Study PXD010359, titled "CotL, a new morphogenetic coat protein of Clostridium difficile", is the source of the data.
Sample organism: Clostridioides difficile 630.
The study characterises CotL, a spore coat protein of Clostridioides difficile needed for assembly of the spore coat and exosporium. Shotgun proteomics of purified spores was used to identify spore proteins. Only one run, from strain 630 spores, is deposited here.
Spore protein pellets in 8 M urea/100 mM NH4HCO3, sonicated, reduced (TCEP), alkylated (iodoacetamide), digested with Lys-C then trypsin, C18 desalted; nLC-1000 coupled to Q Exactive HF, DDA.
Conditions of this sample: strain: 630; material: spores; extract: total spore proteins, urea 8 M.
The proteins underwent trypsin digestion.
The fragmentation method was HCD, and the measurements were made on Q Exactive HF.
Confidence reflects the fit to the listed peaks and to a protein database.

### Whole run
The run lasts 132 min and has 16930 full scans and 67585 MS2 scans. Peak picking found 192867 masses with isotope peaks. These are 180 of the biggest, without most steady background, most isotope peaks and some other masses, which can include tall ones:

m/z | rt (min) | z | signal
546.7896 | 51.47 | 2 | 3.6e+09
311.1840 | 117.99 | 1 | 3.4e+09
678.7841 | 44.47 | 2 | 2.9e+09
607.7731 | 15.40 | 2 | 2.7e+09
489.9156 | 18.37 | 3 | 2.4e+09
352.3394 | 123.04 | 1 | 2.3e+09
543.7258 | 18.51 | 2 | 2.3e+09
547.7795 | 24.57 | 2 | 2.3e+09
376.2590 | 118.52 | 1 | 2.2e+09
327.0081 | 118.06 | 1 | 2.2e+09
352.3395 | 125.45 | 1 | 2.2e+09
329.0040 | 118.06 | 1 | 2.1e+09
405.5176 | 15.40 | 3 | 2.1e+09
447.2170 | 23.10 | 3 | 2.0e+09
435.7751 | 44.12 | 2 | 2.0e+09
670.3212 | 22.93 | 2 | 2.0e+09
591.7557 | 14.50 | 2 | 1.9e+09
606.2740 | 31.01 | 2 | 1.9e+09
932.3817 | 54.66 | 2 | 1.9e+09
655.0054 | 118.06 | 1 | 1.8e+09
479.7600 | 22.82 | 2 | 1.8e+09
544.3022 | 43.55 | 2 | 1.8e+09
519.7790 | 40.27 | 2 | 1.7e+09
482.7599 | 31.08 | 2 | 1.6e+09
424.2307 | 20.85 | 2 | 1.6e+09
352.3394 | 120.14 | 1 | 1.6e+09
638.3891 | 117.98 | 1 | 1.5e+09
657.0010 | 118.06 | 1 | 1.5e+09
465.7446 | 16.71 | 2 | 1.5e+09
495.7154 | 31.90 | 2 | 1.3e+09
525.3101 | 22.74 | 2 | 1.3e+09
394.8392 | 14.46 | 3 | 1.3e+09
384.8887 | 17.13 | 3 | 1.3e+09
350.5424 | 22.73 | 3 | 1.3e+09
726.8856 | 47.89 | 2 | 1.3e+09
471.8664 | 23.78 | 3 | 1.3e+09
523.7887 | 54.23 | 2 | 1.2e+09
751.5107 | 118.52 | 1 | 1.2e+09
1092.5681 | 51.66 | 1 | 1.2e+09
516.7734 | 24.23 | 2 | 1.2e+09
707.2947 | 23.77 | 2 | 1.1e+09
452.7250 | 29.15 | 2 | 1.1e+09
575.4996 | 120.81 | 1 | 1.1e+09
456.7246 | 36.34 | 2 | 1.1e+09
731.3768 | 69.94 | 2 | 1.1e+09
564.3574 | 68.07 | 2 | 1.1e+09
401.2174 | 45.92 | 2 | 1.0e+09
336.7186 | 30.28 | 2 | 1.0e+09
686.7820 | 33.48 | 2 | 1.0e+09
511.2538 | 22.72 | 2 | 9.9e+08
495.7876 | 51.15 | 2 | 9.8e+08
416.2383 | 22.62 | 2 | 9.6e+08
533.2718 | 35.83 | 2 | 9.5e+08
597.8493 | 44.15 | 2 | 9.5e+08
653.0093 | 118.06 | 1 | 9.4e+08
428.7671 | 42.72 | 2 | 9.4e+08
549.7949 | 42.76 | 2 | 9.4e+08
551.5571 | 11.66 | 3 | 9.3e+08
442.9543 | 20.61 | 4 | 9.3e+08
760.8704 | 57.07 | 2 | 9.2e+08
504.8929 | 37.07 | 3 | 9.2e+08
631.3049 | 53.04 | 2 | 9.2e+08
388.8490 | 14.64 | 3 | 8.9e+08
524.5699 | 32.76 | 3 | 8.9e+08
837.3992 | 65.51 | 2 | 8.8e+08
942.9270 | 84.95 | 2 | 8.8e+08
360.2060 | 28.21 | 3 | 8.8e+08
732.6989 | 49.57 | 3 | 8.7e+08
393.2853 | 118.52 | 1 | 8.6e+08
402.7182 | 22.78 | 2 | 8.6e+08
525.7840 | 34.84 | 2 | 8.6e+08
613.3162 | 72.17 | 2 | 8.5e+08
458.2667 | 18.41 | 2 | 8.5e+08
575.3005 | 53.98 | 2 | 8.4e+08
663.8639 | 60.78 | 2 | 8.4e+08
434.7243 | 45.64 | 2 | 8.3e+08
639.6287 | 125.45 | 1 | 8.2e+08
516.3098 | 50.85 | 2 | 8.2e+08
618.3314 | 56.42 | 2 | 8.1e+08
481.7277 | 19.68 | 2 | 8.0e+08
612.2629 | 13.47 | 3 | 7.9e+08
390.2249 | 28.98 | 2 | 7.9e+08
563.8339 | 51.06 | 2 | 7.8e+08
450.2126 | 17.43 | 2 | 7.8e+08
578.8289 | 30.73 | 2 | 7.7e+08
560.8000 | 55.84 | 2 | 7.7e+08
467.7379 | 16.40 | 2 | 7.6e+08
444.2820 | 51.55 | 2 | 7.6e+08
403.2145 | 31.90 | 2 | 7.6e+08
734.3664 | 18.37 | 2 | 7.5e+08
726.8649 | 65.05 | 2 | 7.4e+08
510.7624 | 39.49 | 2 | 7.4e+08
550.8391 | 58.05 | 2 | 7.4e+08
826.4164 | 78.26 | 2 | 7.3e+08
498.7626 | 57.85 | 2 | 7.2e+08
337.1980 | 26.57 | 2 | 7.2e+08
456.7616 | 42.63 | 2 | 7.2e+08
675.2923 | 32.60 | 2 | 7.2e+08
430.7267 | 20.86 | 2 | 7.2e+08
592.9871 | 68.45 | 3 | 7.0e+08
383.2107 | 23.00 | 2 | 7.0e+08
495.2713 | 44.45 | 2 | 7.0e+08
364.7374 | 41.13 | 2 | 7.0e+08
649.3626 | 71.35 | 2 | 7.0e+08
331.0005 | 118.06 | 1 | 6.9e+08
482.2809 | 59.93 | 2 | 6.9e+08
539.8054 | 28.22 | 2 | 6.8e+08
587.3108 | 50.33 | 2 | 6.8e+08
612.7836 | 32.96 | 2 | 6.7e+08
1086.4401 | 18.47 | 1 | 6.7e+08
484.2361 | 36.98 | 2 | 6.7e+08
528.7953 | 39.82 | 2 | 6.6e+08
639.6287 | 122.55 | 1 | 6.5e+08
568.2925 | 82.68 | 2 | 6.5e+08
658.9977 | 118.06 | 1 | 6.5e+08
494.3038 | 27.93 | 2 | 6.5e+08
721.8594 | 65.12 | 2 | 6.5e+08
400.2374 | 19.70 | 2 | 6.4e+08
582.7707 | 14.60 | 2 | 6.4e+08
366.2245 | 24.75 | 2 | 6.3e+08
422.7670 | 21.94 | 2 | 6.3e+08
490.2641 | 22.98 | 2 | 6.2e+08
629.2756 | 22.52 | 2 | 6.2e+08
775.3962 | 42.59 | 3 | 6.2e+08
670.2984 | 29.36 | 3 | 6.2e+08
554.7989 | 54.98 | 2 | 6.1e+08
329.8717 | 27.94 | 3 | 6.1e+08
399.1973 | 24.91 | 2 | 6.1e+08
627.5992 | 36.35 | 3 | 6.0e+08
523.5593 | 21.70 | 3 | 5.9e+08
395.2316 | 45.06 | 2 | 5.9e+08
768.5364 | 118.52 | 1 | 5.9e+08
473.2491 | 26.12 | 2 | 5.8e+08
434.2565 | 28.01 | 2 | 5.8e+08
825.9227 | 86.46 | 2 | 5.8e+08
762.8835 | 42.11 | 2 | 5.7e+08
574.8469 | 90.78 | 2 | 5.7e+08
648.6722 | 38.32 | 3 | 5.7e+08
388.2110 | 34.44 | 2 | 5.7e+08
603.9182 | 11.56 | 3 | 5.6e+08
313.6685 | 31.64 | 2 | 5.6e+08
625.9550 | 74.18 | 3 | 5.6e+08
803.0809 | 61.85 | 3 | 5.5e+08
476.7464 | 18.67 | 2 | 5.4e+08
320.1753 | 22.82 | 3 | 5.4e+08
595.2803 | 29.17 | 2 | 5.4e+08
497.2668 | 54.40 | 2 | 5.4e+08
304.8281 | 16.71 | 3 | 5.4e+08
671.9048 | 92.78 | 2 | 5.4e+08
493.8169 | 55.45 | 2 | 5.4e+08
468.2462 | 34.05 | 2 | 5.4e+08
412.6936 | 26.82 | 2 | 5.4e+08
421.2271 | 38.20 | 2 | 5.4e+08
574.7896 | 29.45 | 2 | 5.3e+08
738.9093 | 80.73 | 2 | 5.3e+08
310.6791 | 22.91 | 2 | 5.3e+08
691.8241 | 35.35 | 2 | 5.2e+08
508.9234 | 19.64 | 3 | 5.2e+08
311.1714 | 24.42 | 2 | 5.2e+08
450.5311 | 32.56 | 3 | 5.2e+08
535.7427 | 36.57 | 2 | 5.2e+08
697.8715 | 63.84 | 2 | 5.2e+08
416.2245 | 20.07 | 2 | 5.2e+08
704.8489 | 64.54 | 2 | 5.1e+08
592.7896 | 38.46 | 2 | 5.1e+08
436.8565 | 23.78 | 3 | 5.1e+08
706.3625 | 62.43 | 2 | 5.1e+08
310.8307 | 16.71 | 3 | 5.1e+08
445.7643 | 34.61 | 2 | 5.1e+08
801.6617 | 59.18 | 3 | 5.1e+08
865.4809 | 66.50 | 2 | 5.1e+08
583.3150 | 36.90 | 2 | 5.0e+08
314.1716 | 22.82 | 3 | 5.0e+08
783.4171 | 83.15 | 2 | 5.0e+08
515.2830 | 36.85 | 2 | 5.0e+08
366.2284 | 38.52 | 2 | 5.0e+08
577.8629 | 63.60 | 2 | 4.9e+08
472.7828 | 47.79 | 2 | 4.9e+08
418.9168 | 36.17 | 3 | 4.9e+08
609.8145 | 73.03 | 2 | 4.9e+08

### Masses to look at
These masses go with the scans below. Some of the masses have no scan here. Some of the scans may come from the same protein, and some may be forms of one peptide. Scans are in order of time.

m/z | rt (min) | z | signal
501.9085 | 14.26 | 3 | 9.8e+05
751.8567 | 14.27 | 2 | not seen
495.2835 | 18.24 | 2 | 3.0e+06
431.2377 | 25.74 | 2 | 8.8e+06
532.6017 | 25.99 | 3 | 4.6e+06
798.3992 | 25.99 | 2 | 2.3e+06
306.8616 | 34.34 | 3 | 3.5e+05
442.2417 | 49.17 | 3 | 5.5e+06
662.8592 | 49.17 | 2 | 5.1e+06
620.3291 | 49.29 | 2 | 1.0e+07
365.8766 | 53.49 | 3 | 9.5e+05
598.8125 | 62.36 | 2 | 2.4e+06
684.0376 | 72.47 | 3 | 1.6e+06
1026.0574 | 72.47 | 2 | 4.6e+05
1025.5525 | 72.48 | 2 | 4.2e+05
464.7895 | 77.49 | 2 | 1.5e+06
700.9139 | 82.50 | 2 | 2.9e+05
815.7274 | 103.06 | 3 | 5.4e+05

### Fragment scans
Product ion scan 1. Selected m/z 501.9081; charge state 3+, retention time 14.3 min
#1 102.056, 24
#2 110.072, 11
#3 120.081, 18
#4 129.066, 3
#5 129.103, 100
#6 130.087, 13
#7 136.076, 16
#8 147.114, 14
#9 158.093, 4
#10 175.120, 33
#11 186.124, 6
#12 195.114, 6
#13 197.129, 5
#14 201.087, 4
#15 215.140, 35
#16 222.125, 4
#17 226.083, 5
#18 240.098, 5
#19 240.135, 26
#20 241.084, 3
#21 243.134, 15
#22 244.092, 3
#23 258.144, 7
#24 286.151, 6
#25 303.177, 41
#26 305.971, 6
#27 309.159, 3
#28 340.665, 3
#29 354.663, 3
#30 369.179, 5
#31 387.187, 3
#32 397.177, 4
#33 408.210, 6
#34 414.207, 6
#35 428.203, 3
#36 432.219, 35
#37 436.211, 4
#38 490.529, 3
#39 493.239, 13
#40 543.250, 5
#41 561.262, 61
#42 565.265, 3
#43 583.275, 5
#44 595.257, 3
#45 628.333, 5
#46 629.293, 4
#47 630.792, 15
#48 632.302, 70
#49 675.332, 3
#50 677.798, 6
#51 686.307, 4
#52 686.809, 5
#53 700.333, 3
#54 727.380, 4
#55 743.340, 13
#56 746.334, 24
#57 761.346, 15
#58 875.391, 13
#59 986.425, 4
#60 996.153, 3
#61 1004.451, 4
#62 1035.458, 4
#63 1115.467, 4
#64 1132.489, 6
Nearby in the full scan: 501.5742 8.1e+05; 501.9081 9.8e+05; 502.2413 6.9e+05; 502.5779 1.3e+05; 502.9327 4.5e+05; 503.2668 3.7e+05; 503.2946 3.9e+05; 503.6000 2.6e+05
Interpretation: LEKEQNEAEEQR at M+1 (99%)
Protein: Lipoprotein (CD630_20520, Q188C2)
Fragment annotation:
imm E	102.056
y1-NH3	158.093
y1	175.120
EA internal	201.087
a2	215.140
NE-H2O internal	226.083
EK-H2O internal	240.135
b2	243.134
NE internal	244.092
EK internal	258.144
y2-NH3	286.151
y2	303.177
EKE-H2O internal	369.179
EKE internal	387.187
y3-H2O	414.207
y3	432.219
b7 2+	436.211
y4-H2O	543.250
y4	561.262
b5	628.333
y10 2+	630.792
y5	632.302
y11-H2O 2+	686.307
y11-NH3 2+	686.809
y6-H2O	743.340
y6	761.346
y7	875.391
y8-NH3	986.425
y9-NH3	1115.467
y9	1132.489

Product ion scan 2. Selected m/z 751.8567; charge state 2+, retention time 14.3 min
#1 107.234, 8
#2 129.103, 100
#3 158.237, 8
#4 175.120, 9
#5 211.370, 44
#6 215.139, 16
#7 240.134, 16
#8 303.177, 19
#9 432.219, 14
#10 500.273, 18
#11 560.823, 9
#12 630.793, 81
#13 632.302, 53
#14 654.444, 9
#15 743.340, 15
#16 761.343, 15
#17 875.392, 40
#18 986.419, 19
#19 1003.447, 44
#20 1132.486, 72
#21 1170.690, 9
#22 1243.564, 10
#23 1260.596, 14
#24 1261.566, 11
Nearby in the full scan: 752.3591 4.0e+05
Interpretation: LEKEQNEAEEQR (99%)
Protein: Lipoprotein (CD630_20520, Q188C2)
Fragment annotation:
y1	175.120
a2	215.139
y2	303.177
y3	432.219
b4	500.273
y10 2+	630.793
y5	632.302
parent-NH3 2+	743.340
y6	761.343
y7	875.392
y8-NH3	986.419
y8	1003.447
y9	1132.486
y10-NH3	1243.564
y10	1260.596

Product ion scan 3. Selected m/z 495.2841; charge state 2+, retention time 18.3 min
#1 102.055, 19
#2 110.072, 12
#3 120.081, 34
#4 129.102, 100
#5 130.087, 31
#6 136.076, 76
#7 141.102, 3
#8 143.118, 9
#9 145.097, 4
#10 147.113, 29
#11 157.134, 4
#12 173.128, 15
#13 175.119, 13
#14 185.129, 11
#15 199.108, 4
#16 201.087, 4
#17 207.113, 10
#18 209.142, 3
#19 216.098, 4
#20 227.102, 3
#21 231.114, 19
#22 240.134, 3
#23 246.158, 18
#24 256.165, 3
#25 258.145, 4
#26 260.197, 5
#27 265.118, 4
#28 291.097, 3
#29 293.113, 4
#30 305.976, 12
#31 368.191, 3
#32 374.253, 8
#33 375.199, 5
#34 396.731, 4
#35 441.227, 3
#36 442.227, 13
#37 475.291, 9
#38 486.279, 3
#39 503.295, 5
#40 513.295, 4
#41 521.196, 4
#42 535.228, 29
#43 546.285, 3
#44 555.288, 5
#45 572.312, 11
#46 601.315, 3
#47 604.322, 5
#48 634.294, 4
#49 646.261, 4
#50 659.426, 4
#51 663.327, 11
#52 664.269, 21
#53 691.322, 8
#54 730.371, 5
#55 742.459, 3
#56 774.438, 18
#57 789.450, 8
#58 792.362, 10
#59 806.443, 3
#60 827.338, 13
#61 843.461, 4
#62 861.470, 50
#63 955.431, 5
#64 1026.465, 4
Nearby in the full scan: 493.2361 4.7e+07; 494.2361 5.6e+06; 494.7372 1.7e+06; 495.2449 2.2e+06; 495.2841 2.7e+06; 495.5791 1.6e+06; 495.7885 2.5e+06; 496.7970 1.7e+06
Interpretation: KSGLESQIK (90%)
Protein: Cobyric acid synthase (cobQ, Q180T4)
Fragment annotation:
imm E	102.055
y1-H2O	129.102
y1-NH3	130.087
y1	147.113
b2-NH3	199.108
b5 2+	258.145
y2	260.197
y4	475.291
parent-H2O 2+	486.279
y5	604.322
b7	730.371
y7	774.438
b8	843.461
y8	861.470

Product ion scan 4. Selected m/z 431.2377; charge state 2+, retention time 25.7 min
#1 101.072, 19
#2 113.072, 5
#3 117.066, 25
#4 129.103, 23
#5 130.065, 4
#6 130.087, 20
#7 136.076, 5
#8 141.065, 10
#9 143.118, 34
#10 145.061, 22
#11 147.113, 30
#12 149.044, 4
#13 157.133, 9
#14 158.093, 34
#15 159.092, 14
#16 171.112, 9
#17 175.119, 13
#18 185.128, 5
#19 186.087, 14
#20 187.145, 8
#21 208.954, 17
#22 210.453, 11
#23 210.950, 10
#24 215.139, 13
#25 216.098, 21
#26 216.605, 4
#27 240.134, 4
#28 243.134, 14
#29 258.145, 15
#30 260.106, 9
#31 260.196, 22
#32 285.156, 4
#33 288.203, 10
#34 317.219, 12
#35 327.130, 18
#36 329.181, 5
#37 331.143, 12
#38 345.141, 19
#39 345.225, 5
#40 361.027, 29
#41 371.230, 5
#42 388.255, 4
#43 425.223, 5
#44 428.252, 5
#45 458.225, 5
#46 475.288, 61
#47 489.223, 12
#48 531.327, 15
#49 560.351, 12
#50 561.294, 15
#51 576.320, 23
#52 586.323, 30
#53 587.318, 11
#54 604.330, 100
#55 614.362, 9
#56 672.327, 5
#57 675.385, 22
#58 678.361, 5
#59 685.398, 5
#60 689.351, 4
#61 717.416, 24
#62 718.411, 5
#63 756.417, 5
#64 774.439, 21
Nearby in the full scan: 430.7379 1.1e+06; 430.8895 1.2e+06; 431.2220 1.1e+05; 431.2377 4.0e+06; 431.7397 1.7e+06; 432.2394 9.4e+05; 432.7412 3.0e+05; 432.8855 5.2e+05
Compared with scan 3, the neutral mass is about 128.09 Da lighter. Shared peaks include that scan's y1, y2, y4, y5 and y7.
Interpretation: SGLESQIK (99%)
Protein: Cobyric acid synthase (cobQ, Q180T4)
Fragment annotation:
imm Q	101.072
a2	117.066
y1-H2O	129.103
y1-NH3	130.087
GL-CO internal	143.118
b2	145.061
y1	147.113
GL internal	171.112
LE-CO internal	215.139
SQ internal	216.098
b3-H2O	240.134
LE internal	243.134
b3	258.145
y2	260.196
ESQ-H2O internal	327.130
SQI internal	329.181
ESQ internal	345.141
y3-NH3	371.230
y3	388.255
LESQ internal	458.225
y4	475.288
y5-H2O	586.323
y5	604.330
y6	717.416
y7	774.439

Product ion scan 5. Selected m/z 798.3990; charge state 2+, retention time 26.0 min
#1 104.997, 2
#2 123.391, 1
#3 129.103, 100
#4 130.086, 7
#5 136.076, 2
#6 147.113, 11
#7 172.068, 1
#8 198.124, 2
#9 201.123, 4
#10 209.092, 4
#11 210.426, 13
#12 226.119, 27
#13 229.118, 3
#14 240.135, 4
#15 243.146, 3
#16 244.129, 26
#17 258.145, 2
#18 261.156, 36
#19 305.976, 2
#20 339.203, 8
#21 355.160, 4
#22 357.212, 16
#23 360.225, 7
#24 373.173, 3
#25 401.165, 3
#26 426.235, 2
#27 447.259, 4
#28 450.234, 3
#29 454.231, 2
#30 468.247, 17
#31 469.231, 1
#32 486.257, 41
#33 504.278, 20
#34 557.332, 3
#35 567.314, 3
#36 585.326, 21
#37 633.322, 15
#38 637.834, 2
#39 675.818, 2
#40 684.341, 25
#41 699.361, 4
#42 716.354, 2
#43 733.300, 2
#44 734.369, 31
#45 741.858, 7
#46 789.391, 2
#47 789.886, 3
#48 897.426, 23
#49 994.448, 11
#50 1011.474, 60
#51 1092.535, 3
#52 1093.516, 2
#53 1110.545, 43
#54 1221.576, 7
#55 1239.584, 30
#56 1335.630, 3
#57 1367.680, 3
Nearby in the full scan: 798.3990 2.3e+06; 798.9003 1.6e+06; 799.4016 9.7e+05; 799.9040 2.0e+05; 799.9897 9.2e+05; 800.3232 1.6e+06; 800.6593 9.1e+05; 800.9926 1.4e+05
Interpretation: LDKEVNYTEGSVNK (99%)
Protein: Cobyric acid synthase (cobQ, Q180T4)
Fragment annotation:
y1-H2O	129.103
y1-NH3	130.086
imm Y	136.076
y1	147.113
a2	201.123
b2	229.118
KE-H2O internal	240.135
y2-H2O	243.146
y2-NH3	244.129
KE internal	258.145
y2	261.156
b3-H2O	339.203
DKE-H2O internal	355.160
b3	357.212
y3	360.225
DKE internal	373.173
y4	447.259
b4-H2O	468.247
b4-NH3	469.231
b4	486.257
y5	504.278
a5	557.332
b5-H2O	567.314
b5	585.326
y6	633.322
y12 2+	684.341
b6	699.361
y7-H2O	716.354
y7	734.369
y13 2+	741.858
parent-H2O 2+	789.391
parent-NH3 2+	789.886
y8	897.426
y9-NH3	994.448
y9	1011.474
y10-NH3	1093.516
y10	1110.545
y11-H2O	1221.576
y11	1239.584
b12	1335.630
y12	1367.680

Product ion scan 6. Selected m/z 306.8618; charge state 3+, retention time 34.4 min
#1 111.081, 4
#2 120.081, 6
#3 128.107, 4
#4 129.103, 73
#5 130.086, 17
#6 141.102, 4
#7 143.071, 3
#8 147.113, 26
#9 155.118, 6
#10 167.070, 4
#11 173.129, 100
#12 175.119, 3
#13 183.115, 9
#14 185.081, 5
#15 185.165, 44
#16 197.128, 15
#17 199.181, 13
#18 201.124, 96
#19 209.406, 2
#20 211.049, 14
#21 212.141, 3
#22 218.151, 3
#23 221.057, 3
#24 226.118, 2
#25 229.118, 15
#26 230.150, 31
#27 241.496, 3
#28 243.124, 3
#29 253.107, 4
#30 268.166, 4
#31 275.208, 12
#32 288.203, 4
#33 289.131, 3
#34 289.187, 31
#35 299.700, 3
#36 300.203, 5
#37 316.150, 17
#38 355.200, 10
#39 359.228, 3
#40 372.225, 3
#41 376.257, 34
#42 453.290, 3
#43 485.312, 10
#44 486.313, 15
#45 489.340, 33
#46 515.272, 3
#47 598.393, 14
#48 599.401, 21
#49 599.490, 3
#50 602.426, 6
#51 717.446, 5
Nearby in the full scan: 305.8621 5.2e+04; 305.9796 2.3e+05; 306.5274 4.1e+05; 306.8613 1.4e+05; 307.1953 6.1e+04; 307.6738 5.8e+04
Interpretation: SLDLITKK at M+1 (99%)
Protein: Cobyric acid synthase (cobQ, Q180T4)
Fragment annotation:
y1-H2O	129.103
y1-NH3	130.086
y1	147.113
a2	173.129
b2-H2O	183.115
b2	201.124
TK-H2O internal	212.141
LD internal	229.118
TK internal	230.150
y2	275.208
b3	316.150
y6 2+	359.228
y3	376.257
y4	489.340
y5	602.426
y6	717.446

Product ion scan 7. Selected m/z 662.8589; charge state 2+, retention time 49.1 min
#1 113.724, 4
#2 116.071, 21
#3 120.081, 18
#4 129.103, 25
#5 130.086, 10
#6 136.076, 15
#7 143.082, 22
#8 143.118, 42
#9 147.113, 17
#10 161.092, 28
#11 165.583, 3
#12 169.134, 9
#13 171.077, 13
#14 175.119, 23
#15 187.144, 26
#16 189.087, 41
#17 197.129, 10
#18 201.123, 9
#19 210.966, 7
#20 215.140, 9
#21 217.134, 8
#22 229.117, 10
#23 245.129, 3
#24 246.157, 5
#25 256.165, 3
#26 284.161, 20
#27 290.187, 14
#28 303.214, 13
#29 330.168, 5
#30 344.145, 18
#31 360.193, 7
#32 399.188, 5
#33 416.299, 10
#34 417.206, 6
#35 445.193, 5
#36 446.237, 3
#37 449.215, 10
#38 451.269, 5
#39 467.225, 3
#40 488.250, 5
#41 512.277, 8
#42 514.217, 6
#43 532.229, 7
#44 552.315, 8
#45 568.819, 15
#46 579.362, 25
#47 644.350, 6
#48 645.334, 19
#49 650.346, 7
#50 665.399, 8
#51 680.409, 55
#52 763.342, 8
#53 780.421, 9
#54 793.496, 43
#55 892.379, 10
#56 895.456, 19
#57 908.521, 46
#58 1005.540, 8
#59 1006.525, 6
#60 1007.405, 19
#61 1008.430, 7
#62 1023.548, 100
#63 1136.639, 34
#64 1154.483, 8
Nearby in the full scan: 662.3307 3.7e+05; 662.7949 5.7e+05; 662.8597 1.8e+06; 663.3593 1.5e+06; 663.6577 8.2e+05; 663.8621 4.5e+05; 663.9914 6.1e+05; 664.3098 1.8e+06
Interpretation: STIDDLTYIRK (99%)
Protein: Cobyric acid synthase (cobQ, Q180T4)
Fragment annotation:
y1-H2O	129.103
y1-NH3	130.086
imm Y	136.076
y1	147.113
a2	161.092
b2-H2O	171.077
TI-CO internal	187.144
b2	189.087
TI-H2O internal	197.129
ID-CO internal	201.123
TI internal	215.140
ID internal	229.117
b3-H2O	284.161
y2	303.214
TID internal	330.168
IDD internal	344.145
b4-H2O	399.188
y3	416.299
TIDD internal	445.193
y8 2+	512.277
b5-H2O	514.217
b5	532.229
y9 2+	568.819
y4	579.362
y5	680.409
y6	793.496
y7	908.521
y8-H2O	1005.540
y8-NH3	1006.525
y8	1023.548
y9	1136.639

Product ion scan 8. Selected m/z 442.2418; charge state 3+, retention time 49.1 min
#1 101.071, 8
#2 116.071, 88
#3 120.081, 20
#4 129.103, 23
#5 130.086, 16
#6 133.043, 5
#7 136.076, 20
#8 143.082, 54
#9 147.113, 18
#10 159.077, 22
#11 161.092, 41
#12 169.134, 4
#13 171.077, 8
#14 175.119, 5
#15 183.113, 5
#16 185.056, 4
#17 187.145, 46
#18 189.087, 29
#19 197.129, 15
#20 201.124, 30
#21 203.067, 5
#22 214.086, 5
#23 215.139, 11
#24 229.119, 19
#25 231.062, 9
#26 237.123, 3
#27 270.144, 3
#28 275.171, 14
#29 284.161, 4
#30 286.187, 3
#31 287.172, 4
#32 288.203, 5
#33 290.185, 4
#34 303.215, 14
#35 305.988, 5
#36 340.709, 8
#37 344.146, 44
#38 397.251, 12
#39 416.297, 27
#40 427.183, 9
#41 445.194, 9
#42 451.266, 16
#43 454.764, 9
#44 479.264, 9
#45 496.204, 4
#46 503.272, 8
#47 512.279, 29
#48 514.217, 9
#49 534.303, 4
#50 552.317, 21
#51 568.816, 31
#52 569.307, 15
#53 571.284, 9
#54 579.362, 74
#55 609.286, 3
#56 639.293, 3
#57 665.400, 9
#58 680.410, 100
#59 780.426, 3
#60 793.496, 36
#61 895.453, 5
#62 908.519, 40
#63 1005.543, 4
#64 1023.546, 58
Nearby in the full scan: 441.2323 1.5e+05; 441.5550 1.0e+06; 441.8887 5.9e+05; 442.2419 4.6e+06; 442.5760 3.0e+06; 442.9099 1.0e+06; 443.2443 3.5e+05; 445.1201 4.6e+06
The same neutral mass as scan 7, in a different charge state and at about the same time. Recurring here: scan 7's y3, y4, y5, y6, y7, y8, y8 2+ and y9 2+.
Interpretation: STIDDLTYIRK (99%)
Protein: Cobyric acid synthase (cobQ, Q180T4)
Fragment annotation:
y1-H2O	129.103
y1-NH3	130.086
imm Y	136.076
y1	147.113
a2	161.092
b2-H2O	171.077
TI-CO internal	187.145
b2	189.087
TI-H2O internal	197.129
ID-CO internal	201.124
DD-CO internal	203.067
TI internal	215.139
ID internal	229.119
DD internal	231.062
b3-H2O	284.161
y2-NH3	286.187
y4 2+	290.185
y2	303.215
y5 2+	340.709
IDD internal	344.146
y6 2+	397.251
y3	416.297
TIDD internal	445.194
y7 2+	454.764
y8-H2O 2+	503.272
y8 2+	512.279
b5-H2O	514.217
TYIR internal	534.303
y9 2+	568.816
y4	579.362
y5	680.410
y6	793.496
y7	908.519
y8-H2O	1005.543
y8	1023.546

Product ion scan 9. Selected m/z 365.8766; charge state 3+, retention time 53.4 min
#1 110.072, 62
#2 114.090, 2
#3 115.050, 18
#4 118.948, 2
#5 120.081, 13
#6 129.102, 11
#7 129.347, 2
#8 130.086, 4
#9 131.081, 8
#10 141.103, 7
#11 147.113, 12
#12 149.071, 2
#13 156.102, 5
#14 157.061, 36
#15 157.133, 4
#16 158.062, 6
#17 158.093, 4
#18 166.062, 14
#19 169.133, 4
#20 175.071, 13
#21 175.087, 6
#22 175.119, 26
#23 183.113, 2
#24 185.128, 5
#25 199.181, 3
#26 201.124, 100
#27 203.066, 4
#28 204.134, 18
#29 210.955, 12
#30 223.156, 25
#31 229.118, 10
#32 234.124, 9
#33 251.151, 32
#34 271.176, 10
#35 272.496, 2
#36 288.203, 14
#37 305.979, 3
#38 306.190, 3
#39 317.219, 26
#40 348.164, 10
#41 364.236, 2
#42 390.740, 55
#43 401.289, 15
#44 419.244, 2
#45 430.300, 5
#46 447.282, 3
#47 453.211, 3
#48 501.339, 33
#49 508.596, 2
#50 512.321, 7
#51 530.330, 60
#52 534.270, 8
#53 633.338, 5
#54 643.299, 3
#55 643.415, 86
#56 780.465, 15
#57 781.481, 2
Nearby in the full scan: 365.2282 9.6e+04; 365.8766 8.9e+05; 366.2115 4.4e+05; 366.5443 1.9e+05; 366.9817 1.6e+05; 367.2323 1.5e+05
Interpretation: SDIHIEIIR (99%)
Protein: Cobyric acid synthase (cobQ, Q180T4)
Fragment annotation:
imm H	110.072
y1-NH3	158.093
a2	175.071
y1	175.119
DI-CO internal	201.124
b2	203.066
IH-CO internal	223.156
DI internal	229.118
IH internal	251.151
y2-NH3	271.176
y2	288.203
IHI internal	364.236
y6 2+	390.740
y3	401.289
y7 2+	447.282
b4	453.211
y4-H2O	512.321
y4	530.330
y5	643.415

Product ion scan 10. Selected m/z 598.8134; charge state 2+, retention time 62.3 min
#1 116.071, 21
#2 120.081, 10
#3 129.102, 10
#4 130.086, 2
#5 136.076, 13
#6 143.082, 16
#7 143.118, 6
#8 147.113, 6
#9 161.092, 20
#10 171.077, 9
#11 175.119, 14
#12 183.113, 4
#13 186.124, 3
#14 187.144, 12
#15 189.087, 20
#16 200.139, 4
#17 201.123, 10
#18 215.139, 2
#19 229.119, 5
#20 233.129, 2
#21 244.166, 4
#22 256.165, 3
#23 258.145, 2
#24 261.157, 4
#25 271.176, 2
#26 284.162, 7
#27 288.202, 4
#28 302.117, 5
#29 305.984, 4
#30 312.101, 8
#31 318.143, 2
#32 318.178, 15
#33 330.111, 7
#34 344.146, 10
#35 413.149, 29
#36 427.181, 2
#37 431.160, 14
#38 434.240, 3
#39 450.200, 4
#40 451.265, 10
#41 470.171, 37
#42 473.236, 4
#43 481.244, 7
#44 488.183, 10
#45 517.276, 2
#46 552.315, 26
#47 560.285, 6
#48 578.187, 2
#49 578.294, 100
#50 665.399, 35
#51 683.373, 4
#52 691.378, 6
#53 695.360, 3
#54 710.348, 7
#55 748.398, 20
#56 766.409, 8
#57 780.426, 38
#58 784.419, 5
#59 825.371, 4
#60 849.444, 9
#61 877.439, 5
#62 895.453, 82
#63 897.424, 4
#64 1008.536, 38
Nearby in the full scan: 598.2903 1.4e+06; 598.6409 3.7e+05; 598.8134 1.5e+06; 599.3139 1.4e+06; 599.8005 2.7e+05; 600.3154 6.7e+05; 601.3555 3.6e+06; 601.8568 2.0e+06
Relative to scan 7, the neutral mass is about 128.09 Da lighter. The peaks in common include that scan's b2. Shifted by that mass: scan 7's y2 to 175.119 (y1 here), y3 to 288.202 (y2 here), y4 to 451.265 (y3 here), y5 to 552.315 (y4 here), y6 to 665.399 (y5 here).
Interpretation: STIDDLTYIR (99%)
Protein: Cobyric acid synthase (cobQ, Q180T4)
Fragment annotation:
imm Y	136.076
a2	161.092
b2-H2O	171.077
y1	175.119
TI-CO internal	187.144
b2	189.087
ID-CO internal	201.123
TI internal	215.139
ID internal	229.119
y2-NH3	271.176
b3-H2O	284.162
y2	288.202
IDD internal	344.146
y3-NH3	434.240
y3	451.265
y4	552.315
y5	665.399
y6	780.426
y7-H2O	877.439
y7	895.453
y8	1008.536

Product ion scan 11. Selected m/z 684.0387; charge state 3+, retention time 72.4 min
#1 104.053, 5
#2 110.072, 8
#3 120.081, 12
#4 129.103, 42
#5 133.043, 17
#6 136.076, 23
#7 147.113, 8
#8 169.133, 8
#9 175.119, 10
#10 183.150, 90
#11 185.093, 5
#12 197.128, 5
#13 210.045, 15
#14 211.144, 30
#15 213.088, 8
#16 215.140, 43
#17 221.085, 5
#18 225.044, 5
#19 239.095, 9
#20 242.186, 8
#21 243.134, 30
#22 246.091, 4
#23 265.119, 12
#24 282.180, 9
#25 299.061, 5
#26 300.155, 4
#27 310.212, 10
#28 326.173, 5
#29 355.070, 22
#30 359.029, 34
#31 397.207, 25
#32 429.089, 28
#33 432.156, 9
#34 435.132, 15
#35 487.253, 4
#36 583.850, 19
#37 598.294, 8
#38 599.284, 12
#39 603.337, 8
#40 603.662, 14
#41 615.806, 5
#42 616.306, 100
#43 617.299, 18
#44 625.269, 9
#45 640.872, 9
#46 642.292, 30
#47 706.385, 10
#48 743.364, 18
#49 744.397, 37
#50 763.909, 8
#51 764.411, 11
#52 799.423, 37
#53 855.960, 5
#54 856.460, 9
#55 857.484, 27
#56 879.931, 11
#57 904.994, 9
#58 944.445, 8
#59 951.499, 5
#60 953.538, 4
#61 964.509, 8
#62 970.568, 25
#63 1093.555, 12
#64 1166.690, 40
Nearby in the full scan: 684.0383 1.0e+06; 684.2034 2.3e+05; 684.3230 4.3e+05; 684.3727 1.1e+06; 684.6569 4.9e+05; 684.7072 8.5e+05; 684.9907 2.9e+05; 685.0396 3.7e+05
Interpretation: IEPIADMNPVLLKPSGNNK (99%)
Protein: Cobyric acid synthase (cobQ, Q180T4)
Fragment annotation:
imm M	104.053
y1-H2O	129.103
y1	147.113
a2	215.140
b2	243.134
PIA internal	282.180
IAD internal	300.155
PVL internal	310.212
PIAD internal	397.207
ADMN internal	432.156
y11 2+	583.850
y6-H2O	598.294
y6-NH3	599.284
y6	616.306
y12 2+	640.872
PIADMN internal	642.292
y13 2+	706.385
y7	744.397
y14 2+	763.909
y14 2+ isotope	764.411
y15 2+	799.423
y16 2+	855.960
y16 2+ isotope	856.460
y8	857.484
y9-NH3	953.538
y9	970.568
y11	1166.690

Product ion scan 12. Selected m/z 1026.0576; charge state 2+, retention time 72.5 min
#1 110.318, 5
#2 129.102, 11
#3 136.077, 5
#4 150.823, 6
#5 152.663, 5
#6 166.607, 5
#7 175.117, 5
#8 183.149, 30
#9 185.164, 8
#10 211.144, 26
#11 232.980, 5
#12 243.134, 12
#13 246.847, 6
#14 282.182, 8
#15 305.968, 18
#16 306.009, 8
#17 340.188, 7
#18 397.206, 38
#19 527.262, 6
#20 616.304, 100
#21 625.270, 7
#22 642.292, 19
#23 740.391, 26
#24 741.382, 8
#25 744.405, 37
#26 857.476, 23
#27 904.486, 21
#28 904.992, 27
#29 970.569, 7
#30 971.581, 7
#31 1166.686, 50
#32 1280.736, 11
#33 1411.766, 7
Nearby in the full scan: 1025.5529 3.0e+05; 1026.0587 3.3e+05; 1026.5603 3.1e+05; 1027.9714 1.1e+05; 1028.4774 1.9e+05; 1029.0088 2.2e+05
Interpretation: IEPIADMNPVLLKPSGNNK at M+1 (99%)
Protein: Cobyric acid synthase (cobQ, Q180T4)
Fragment annotation:
y1-H2O	129.102
PI-CO internal	183.149
PI internal	211.144
b2	243.134
PIA internal	282.182
b3	340.188
PIAD internal	397.206
y6	616.304
PIADMN internal	642.292
y7	744.405
y8	857.476
y17 2+	904.486
y17 2+ isotope	904.992
y9	970.569
y11	1166.686
y12	1280.736
y13	1411.766

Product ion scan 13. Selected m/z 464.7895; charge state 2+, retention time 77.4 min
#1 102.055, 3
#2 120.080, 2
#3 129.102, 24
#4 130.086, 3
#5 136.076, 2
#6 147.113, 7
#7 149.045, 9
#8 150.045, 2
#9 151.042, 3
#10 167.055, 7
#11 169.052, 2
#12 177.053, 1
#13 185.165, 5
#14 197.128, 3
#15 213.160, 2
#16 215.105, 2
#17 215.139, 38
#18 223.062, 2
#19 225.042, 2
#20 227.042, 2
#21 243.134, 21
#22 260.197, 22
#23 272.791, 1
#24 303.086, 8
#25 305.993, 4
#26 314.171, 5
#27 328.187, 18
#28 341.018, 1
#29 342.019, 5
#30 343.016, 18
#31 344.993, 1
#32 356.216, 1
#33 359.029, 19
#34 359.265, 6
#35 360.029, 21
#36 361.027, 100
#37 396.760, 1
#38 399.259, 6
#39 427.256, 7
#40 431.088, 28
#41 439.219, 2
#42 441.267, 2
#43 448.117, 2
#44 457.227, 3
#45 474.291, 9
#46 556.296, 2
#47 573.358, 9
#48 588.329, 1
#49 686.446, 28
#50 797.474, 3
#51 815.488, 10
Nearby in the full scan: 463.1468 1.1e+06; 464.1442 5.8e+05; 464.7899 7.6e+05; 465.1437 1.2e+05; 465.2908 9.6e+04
Interpretation: LELVDVLK (99%)
Protein: Cobyric acid synthase (cobQ, Q180T4)
Fragment annotation:
imm E	102.055
y1-H2O	129.102
y1-NH3	130.086
y1	147.113
a2	215.139
b2	243.134
y2	260.197
VDV internal	314.171
LVD internal	328.187
b3	356.216
y3	359.265
LVDV internal	427.256
ELVD internal	457.227
y4	474.291
y5	573.358
y6	686.446
y7-H2O	797.474
y7	815.488

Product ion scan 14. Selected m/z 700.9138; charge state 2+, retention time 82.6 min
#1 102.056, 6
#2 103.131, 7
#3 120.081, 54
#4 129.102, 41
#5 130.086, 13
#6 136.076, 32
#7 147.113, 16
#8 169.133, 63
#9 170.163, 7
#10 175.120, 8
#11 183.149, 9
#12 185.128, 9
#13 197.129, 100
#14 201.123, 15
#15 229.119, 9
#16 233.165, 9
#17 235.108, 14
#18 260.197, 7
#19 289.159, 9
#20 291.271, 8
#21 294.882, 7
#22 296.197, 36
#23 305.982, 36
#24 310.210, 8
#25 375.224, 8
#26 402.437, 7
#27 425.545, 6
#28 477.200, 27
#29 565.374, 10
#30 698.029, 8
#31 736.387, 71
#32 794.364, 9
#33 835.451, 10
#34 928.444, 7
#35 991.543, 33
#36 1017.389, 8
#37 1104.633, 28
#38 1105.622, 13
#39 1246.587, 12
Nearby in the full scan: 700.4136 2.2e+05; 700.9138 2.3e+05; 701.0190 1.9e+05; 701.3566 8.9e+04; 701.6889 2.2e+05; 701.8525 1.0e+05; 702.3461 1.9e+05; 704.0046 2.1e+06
Interpretation: VPVIGVVPYTDIK at M+1 (99%)
Protein: Cobyric acid synthase (cobQ, Q180T4)
Fragment annotation:
y1-H2O	129.102
y1-NH3	130.086
imm Y	136.076
y1	147.113
a2	169.133
b2	197.129
DI-CO internal	201.123
DI internal	229.119
y2	260.197
b3	296.197
PVI internal	310.210
y3	375.224
PYTD internal	477.200
b6	565.374
y6	736.387
y7	835.451
y9	991.543
y10	1104.633

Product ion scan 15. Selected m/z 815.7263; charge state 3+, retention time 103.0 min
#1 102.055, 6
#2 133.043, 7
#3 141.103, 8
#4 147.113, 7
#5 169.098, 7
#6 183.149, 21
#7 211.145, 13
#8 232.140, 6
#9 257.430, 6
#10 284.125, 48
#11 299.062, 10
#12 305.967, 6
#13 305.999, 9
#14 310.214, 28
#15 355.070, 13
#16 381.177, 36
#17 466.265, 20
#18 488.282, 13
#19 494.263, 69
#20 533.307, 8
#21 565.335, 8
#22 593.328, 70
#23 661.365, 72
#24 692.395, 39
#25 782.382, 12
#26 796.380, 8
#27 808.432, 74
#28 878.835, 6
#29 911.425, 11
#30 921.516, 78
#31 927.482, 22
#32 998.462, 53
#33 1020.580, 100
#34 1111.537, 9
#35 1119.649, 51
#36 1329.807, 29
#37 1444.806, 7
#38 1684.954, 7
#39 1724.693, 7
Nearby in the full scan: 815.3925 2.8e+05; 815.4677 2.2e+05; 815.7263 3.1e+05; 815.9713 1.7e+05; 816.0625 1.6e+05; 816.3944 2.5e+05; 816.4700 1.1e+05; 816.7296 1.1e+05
Interpretation: TTTQVEATIVEC[Carbamidomethyl]ISEYMNNLK at M+1 (90%)
Protein: Cobyric acid synthase (cobQ, Q180T4)
Fragment annotation:
imm E	102.055
imm C(cam)	133.043
y1	147.113
y4	488.282
y6	782.382
y7	911.425
b9-H2O	927.482
y8	998.462
y9	1111.537

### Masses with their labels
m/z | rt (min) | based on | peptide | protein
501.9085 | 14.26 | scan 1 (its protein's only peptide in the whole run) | LEKEQNEAEEQR at M+1 | Lipoprotein (Q188C2) (rests on one peptide)
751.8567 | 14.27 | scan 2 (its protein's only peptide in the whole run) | LEKEQNEAEEQR | Lipoprotein (Q188C2) (rests on one peptide)
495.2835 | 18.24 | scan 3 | KSGLESQIK | cobQ
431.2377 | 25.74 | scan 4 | SGLESQIK | cobQ
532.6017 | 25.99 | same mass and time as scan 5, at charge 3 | LDKEVNYTEGSVNK | cobQ
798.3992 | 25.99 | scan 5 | LDKEVNYTEGSVNK | cobQ
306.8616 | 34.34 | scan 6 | SLDLITKK at M+1 | cobQ
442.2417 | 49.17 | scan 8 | STIDDLTYIRK | cobQ
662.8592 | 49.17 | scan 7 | STIDDLTYIRK | cobQ
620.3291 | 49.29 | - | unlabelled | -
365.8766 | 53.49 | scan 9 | SDIHIEIIR | cobQ
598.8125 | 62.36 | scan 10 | STIDDLTYIR | cobQ
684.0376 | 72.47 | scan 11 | IEPIADMNPVLLKPSGNNK | cobQ
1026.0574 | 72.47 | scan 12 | IEPIADMNPVLLKPSGNNK at M+1 | cobQ
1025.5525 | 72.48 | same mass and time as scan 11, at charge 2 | IEPIADMNPVLLKPSGNNK | cobQ
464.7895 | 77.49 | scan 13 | LELVDVLK | cobQ
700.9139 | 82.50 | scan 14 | VPVIGVVPYTDIK at M+1 | cobQ
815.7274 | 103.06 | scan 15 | TTTQVEATIVEC[Carbamidomethyl]ISEYMNNLK at M+1 | cobQ

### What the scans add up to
- Scans 3, 4, 5, 6, 7, 8, 9, 10, 11, 12, 13, 14 and 15: 11 peptides of Cobyric acid synthase (cobQ, Q180T4). These scans cover residues 68-86, 109-116, 218-230, 248-256, 299-317, 370-390 and 412-433 of its 504 residues.